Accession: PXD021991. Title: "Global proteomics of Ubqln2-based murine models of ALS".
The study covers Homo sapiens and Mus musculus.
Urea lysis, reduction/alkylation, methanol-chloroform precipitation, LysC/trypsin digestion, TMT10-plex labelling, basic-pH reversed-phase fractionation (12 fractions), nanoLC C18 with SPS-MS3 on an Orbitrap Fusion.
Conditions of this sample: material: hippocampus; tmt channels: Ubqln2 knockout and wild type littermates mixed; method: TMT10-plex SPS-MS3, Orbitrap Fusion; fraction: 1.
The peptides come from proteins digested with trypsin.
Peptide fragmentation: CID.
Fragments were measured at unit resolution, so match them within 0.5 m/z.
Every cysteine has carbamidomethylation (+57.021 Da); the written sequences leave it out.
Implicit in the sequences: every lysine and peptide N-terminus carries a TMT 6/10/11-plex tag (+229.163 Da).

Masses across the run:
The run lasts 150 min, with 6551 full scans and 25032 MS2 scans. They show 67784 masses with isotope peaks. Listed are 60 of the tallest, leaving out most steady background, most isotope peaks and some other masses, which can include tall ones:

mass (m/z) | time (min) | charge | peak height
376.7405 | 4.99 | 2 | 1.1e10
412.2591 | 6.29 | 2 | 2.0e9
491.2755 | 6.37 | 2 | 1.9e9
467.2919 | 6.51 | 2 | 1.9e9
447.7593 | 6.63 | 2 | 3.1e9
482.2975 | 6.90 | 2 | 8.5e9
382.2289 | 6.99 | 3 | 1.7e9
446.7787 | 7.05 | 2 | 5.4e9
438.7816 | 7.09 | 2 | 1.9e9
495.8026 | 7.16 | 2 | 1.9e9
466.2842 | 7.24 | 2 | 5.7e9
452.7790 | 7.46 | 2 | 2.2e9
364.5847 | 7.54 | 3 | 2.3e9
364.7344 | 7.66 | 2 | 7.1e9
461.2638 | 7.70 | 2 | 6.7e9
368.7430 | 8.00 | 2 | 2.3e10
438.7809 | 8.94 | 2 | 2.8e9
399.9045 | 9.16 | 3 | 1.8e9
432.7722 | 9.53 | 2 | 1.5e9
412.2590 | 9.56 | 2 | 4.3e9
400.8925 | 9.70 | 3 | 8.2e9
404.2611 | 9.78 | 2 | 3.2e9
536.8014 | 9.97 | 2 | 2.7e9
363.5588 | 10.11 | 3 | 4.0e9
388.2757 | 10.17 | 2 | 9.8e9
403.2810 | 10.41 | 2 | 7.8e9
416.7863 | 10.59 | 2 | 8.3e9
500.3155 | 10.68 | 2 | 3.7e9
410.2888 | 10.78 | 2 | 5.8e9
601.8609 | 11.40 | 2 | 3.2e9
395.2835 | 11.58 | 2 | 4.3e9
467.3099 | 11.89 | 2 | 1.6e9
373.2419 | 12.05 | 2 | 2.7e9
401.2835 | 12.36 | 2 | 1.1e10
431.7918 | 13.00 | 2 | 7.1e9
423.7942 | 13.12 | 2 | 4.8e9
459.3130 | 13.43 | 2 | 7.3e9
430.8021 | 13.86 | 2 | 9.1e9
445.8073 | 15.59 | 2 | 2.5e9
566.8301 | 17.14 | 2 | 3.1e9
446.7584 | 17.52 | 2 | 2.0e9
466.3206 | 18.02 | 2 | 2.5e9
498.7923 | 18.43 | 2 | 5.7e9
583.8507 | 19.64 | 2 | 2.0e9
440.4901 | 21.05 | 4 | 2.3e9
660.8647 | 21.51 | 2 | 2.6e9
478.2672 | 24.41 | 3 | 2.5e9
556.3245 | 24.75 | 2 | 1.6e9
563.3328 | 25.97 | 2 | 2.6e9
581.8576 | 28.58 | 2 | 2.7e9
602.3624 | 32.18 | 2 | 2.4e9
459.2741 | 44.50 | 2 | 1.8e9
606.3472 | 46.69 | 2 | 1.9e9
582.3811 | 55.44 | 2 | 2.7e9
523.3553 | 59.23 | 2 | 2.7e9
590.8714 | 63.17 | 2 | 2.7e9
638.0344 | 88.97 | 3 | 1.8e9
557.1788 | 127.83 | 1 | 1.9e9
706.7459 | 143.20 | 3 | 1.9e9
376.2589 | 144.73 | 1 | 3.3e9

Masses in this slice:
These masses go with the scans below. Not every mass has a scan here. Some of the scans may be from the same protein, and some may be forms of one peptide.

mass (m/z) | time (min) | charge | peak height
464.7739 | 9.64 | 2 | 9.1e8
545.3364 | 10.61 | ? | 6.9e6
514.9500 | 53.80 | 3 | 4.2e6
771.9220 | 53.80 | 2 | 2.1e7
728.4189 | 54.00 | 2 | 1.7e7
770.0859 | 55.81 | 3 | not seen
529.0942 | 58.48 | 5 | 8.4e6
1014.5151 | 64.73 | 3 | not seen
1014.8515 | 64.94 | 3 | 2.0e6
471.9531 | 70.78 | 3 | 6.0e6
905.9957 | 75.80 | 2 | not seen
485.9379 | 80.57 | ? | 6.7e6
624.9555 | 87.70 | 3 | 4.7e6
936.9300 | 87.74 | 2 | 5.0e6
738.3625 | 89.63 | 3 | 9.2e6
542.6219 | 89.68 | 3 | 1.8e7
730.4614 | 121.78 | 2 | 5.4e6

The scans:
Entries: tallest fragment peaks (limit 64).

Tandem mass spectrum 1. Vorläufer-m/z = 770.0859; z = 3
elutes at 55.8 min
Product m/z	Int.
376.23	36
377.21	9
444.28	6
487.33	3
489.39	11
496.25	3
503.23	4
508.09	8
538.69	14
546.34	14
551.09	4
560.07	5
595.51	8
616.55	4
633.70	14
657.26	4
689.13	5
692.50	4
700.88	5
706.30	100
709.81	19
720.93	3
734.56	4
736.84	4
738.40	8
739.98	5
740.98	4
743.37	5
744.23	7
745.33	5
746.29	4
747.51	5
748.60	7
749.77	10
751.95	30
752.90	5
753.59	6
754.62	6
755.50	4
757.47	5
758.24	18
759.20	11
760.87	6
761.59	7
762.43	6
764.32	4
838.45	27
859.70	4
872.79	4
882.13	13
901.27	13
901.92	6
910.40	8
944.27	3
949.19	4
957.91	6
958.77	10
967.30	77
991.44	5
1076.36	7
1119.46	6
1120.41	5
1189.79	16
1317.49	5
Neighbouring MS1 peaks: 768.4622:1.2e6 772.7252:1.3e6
Peptide matches:
#1 SATSLSN[Deamidated]GGAIQTQESGIK (prob. 85%)
Peak identities: 376.23: y1, 377.21: y1 iso1, 489.39: y2 or b3, 503.23: b9++, 538.69: b10++, 546.34: y3, 595.51: b11++, 633.70: y4, 709.81: b13++ or y12++, 838.45: b15++, 882.13: b16++, 910.40: b17++ or y16++, 967.30: b18++, 1189.79: b11

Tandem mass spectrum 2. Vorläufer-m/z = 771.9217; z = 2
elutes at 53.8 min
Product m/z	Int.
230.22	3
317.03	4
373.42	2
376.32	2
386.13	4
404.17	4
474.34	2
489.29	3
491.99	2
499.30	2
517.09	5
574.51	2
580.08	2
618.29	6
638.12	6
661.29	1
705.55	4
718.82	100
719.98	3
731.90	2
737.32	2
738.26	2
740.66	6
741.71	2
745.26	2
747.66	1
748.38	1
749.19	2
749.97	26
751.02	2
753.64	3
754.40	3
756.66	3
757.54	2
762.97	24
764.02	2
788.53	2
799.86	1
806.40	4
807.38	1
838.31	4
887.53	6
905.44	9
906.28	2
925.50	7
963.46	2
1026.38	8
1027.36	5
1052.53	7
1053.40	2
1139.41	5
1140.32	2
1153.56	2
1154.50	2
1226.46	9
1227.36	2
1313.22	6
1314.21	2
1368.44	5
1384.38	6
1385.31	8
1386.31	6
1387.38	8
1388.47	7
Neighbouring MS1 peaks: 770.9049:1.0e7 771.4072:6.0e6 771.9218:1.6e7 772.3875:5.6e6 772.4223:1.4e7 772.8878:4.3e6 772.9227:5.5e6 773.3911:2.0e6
Peptide matches:
#1 SSLTSTVFTTGGR (prob. 99%)
Peak identities: 317.03: b1, 386.13: b2-H2O, 404.17: b2, 489.29: a3, 517.09: b3, 618.29: b4, 638.12: y6, 762.97: precursor-H2O++, 806.40: b6, 807.38: b6 iso1, 838.31: y8, 887.53: b7-H2O, 905.44: b7, 906.28: b7 iso1, 925.50: y9, 1026.38: y10, 1027.36: y10 iso1, 1052.53: b8, 1053.40: b8 iso1, 1139.41: y11, 1140.32: y11 iso1, 1153.56: b9, 1154.50: b9 iso1, 1226.46: y12, 1227.36: y12 iso1, 1368.44: b12

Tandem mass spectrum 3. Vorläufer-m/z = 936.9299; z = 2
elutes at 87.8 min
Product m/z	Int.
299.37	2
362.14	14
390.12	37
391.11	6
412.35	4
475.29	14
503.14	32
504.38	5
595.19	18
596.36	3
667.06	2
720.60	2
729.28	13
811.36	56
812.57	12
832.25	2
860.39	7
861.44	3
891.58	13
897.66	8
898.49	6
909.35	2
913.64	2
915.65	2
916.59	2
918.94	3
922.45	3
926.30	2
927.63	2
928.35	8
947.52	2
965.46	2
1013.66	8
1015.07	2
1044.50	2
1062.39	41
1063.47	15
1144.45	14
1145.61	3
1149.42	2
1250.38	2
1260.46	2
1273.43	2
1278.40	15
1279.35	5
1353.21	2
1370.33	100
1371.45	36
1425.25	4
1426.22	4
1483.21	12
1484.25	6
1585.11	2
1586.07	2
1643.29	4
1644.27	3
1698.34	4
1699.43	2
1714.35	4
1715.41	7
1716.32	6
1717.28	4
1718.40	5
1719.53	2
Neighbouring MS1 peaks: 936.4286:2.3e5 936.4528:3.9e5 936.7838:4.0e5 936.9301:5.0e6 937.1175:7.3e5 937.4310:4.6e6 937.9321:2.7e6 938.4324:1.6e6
Peptide matches:
#1 CIPEMSDSEFCIR (prob. 99%)
Peak identities: 362.14: a1, 390.12: b1, 391.11: b1 iso1, 475.29: a2, 503.14: b2, 595.19: y4, 596.36: y4 iso1, 729.28: b4, 811.36: y6, 860.39: b5, 861.44: b5 iso1, 909.35: y7-NH3, 926.30: y7, 947.52: b6, 1013.66: y8, 1044.50: b7-H2O, 1062.39: b7, 1063.47: b7 iso1, 1144.45: y9, 1145.61: y9 iso1, 1149.42: b8, 1260.46: b9-H2O, 1273.43: y10, 1278.40: b9, 1279.35: b9 iso1, 1370.33: y11, 1371.45: y11 iso1

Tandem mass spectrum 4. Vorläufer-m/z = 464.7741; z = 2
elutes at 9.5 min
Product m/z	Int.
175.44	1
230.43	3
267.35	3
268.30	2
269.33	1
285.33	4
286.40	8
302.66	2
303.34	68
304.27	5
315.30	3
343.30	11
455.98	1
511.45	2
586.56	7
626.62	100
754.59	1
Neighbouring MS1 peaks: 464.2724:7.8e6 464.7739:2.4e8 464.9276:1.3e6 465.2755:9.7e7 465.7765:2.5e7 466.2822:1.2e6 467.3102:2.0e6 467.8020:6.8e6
Peptide matches:
#1 LGEPGAR (prob. 15%)
#2 LGPDAAR (prob. 15%)
#3 APLDAGR (prob. 5%)
Another sequence also explains some of the peaks.
Peak identities, assuming the first: 285.33: y3-H2O, 286.40: y3-NH3, 303.34: y3, 315.30: a1, 343.30: b1, 586.56: y6, 626.62: b4, 754.59: b6

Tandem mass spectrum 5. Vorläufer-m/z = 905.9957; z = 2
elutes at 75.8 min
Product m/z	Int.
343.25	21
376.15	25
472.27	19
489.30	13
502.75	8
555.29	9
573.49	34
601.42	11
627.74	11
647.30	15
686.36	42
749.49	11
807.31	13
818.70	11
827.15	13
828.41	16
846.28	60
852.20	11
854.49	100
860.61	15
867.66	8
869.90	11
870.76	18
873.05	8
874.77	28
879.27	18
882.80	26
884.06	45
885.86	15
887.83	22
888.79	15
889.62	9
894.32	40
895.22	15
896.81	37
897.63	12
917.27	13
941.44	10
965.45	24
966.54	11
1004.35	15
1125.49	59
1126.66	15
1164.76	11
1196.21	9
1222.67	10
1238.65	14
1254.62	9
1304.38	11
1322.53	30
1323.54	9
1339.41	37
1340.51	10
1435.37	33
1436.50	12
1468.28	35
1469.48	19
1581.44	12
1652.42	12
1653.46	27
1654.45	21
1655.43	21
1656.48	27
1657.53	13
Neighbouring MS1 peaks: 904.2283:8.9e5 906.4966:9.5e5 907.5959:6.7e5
Peptide matches:
#1 IETLCASCSALK (prob. 99%)
Peak identities: 343.25: b1, 376.15: y1, 472.27: b2, 489.30: y2, 502.75: b7++, 555.29: b3-H2O, 573.49: b3, 647.30: y4, 686.36: b4, 807.31: y5, 828.41: b5-H2O, 846.28: b5, 894.32: y6, 895.22: y6 iso1, 896.81: precursor-H2O++, 917.27: b6, 965.45: y7, 966.54: y7 iso1, 1004.35: b7, 1125.49: y8, 1126.66: y8 iso1, 1238.65: y9, 1304.38: b10-H2O, 1322.53: b10, 1323.54: b10 iso1, 1339.41: y10, 1340.51: y10 iso1, 1435.37: b11, 1436.50: b11 iso1, 1468.28: y11

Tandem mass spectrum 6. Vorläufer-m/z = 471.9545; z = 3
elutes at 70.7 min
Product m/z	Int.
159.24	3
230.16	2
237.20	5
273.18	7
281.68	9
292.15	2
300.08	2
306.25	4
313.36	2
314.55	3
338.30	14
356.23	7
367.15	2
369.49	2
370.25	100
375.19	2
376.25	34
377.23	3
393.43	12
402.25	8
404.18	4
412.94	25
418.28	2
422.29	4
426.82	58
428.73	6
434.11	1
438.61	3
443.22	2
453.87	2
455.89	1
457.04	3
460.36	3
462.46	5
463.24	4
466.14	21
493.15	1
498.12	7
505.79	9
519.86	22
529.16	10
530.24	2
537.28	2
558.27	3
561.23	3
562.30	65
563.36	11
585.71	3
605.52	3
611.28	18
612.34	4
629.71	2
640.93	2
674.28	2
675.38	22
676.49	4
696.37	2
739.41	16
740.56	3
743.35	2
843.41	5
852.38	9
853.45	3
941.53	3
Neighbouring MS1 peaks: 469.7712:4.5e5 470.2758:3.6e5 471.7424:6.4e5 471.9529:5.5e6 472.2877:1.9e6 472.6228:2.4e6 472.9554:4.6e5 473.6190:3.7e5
Peptide matches:
#1 HMLQIWK (prob. 99%)
Peak identities: 281.68: y2++, 338.30: y3++, 367.15: b1, 370.25: b4++, 376.25: y1, 377.23: y1 iso1, 402.25: y4++, 426.82: b5++, 466.14: precursor-H2O+++, 498.12: b2, 519.86: b6++, 562.30: y2, 563.36: y2 iso1, 611.28: b3, 612.34: b3 iso1, 675.38: y3, 676.49: y3 iso1, 739.41: b4, 740.56: b4 iso1, 852.38: b5, 853.45: b5 iso1

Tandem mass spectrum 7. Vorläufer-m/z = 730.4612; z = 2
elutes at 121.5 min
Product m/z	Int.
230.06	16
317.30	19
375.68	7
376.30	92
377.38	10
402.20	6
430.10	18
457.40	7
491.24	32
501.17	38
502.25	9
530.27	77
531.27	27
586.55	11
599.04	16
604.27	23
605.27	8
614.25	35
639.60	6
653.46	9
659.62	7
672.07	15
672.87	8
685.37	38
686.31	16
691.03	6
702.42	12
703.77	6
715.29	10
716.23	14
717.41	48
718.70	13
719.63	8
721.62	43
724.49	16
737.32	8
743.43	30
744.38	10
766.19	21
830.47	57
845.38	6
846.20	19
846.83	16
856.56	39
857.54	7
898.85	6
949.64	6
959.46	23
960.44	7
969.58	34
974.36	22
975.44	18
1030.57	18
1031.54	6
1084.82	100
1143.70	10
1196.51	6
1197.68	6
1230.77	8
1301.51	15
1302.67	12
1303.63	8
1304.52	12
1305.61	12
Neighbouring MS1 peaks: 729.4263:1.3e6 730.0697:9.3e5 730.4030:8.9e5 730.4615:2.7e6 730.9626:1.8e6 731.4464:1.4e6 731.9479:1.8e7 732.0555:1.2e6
Peptide matches:
#1 SLAIELLDK (prob. 99%)
Peak identities: 317.30: b1, 376.30: y1, 377.38: y1 iso1, 402.20: a2, 430.10: b2, 491.24: y2, 501.17: b3, 502.25: b3 iso1, 604.27: y3, 605.27: y3 iso1, 614.25: b4, 717.41: y4, 721.62: precursor-H2O++, 743.43: b5, 744.38: b5 iso1, 856.56: b6, 857.54: b6 iso1, 959.46: y6, 960.44: y6 iso1, 969.58: b7, 1030.57: y7, 1031.54: y7 iso1, 1084.82: b8, 1143.70: y8

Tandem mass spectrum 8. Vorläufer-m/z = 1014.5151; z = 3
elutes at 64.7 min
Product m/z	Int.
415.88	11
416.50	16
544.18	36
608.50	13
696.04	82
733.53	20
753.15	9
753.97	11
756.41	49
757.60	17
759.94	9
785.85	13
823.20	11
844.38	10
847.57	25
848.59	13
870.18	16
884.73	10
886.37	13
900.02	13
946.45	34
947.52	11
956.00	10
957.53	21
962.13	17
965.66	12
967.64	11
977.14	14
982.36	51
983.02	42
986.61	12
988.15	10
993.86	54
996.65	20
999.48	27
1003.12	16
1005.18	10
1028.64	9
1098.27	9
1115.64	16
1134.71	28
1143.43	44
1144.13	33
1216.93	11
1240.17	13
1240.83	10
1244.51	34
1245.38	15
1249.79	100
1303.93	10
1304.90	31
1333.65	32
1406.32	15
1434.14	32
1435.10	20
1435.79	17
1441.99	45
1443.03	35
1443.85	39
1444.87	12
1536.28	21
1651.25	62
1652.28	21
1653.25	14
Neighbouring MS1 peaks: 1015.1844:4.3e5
Peptide matches:
#1 WQPDTEEEYEDSSGNVVNKK (prob. 99%)
Peak identities: 544.18: b2, 696.04: y9++, 733.53: y2, 756.41: b4, 757.60: b4 iso1, 759.94: b10-H2O++, 847.57: y3, 848.59: y3 iso1, 870.18: b12++ or y19-H2O+++, 946.45: y4, 947.52: y4 iso1, 1028.64: y14++ or y5-NH3, 1098.27: b17++ or b7-NH3, 1115.64: b7, 1134.71: y16-H2O++, 1143.43: y16++, 1216.93: y7, 1244.51: b8, 1245.38: b8 iso1, 1249.79: y18++, 1303.93: y8, 1333.65: b19++

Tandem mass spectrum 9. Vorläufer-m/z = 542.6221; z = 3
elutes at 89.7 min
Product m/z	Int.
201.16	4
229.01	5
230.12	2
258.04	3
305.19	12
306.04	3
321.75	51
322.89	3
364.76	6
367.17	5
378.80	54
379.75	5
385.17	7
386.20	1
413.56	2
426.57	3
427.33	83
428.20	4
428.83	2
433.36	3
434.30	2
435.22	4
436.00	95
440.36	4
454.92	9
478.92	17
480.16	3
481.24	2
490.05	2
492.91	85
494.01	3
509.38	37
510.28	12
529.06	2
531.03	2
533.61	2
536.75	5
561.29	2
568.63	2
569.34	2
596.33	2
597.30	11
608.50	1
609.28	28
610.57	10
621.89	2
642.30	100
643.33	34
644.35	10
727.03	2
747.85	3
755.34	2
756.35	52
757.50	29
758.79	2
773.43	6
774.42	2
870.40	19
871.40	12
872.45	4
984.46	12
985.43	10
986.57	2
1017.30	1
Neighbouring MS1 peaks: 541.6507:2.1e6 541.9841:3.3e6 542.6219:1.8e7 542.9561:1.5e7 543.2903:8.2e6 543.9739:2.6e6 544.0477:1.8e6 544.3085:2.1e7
Peptide matches:
#1 HIEFPMPCPLR (prob. 99%)
Peak identities: 305.19: b3++, 321.75: y5++, 378.80: b4++, 385.17: y3, 386.20: y3 iso1, 427.33: b5++, 436.00: y7++, 492.91: b6++, 509.38: y8++, 609.28: b3, 642.30: y5, 643.33: y5 iso1, 756.35: b4, 757.50: b4 iso1, 773.43: y6, 774.42: y6 iso1, 870.40: y7, 871.40: y7 iso1, 984.46: b6

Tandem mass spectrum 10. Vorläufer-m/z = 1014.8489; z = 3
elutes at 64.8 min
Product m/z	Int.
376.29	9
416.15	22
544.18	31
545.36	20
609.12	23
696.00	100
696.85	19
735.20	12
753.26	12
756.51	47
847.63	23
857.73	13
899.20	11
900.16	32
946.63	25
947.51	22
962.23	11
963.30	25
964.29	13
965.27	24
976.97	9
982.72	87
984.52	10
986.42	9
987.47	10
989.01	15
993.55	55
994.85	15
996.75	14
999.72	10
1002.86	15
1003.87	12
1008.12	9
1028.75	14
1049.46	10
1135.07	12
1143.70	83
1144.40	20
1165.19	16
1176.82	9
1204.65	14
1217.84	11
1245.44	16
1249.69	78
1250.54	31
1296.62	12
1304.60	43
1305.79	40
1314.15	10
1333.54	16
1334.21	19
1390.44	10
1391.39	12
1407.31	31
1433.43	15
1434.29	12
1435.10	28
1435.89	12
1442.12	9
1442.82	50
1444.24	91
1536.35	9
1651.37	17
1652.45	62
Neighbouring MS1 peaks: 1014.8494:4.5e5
Peptide matches:
#1 WQPDTEEEYEDSSGNVVNKK picked at isotope +1 (prob. 85%)
Peak identities: 376.29: y1, 416.15: b1, 544.18: b2, 609.12: y7++, 696.00: y9++, 753.26: y10++, 756.51: b4, 847.63: y3, 946.63: y4, 986.42: b6, 1028.75: y14++ or y5-NH3, 1143.70: y16++, 1249.69: y18++, 1333.54: b19++

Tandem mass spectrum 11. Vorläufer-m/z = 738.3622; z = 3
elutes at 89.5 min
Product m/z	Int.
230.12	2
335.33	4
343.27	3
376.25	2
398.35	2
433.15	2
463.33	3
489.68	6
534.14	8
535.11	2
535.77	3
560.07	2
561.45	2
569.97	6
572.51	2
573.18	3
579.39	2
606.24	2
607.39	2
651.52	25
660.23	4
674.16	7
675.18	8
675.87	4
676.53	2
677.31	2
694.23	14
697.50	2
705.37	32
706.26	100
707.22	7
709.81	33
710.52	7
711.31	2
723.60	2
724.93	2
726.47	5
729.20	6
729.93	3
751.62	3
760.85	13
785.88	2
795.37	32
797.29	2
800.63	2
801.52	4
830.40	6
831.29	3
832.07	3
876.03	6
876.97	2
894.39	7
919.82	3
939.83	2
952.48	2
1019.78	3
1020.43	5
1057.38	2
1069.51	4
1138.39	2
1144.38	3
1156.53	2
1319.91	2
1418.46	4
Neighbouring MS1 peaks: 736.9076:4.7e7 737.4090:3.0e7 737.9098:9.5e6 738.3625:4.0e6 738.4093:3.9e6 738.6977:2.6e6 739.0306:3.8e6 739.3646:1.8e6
Peptide matches:
#1 LPVQECLSYVTCAQCR (prob. 99%)
Peak identities: 335.33: y2, 343.27: b1, 463.33: y3, 534.14: y4, 535.11: y4 iso1, 569.97: b8-H2O++, 651.52: b9-H2O++, 660.23: b9++, 694.23: y5, 760.85: b11++, 795.37: y6, 876.03: b13++, 894.39: y7, 1057.38: y8, 1069.51: b7, 1144.38: y9, 1156.53: b8

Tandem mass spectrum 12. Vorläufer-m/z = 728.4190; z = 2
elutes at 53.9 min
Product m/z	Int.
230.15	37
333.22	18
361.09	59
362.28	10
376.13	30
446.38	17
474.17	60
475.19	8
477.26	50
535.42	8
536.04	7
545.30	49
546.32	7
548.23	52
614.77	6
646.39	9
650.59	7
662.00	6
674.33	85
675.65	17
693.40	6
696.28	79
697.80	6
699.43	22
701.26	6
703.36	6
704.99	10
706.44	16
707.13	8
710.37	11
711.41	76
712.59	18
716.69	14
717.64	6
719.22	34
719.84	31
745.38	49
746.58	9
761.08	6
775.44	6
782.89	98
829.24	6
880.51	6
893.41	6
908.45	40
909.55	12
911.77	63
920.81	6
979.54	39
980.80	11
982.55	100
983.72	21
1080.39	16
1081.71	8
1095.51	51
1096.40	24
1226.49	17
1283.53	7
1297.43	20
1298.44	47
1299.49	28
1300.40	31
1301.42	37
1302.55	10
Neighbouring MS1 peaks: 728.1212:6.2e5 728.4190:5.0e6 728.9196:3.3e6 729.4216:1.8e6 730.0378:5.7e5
Peptide matches:
#1 MIAEAYATK (prob. 99%)
Peak identities: 333.22: a1, 361.09: b1, 362.28: b1 iso1, 376.13: y1, 446.38: a2, 474.17: b2, 475.19: b2 iso1, 477.26: y2, 545.30: b3, 546.32: b3 iso1, 548.23: y3, 646.39: a4, 674.33: b4, 693.40: y4-H2O, 711.41: y4, 712.59: y4 iso1, 719.22: precursor-H2O++, 745.38: b5, 880.51: a6, 893.41: y6-H2O, 908.45: b6, 909.55: b6 iso1, 911.77: y6, 979.54: b7, 982.55: y7, 983.72: y7 iso1, 1080.39: b8, 1095.51: y8, 1096.40: y8 iso1

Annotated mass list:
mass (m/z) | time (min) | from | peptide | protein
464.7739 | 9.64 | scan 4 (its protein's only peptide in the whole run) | LGEPGAR (only a guess) | ERFL, if the peptide is right (rests on one peptide)
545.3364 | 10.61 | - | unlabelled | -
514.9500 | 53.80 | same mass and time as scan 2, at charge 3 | SSLTSTVFTTGGR | Tnr
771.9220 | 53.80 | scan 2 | SSLTSTVFTTGGR | Tnr
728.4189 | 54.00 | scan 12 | MIAEAYATK | Ttc7b
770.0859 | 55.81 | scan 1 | SATSLSN[Deamidated]GGAIQTQESGIK | Cacna1b
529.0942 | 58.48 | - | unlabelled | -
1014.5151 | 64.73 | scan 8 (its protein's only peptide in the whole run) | WQPDTEEEYEDSSGNVVNKK | Sf3a3 (rests on one peptide)
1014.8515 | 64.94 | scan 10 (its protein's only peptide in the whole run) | WQPDTEEEYEDSSGNVVNKK picked at isotope +1 | Sf3a3 (rests on one peptide)
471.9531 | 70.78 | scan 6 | HMLQIWK | Ttc7b
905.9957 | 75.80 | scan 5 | IETLCASCSALK | Utrn
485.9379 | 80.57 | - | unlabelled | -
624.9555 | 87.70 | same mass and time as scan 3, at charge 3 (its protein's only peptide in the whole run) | CIPEMSDSEFCIR | Psmg2 (rests on one peptide)
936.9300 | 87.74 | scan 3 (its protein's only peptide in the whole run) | CIPEMSDSEFCIR | Psmg2 (rests on one peptide)
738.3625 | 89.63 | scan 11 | LPVQECLSYVTCAQCR | Plxnb2
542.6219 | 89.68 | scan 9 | HIEFPMPCPLR | Map4k3
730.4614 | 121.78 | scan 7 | SLAIELLDK | Map4k3

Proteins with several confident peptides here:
- Scans 6 and 12: 2 peptides of Tetratricopeptide repeat protein 7B (Ttc7b, E9Q6P5). These scans cover residues 140-148 and 608-614 of its 843 residues.
- Scans 7 and 9: 2 peptides of Mitogen-activated protein kinase kinase kinase kinase 3 (Map4k3, Q99JP0). These scans cover residues 280-288 and 713-723 of its 894 residues.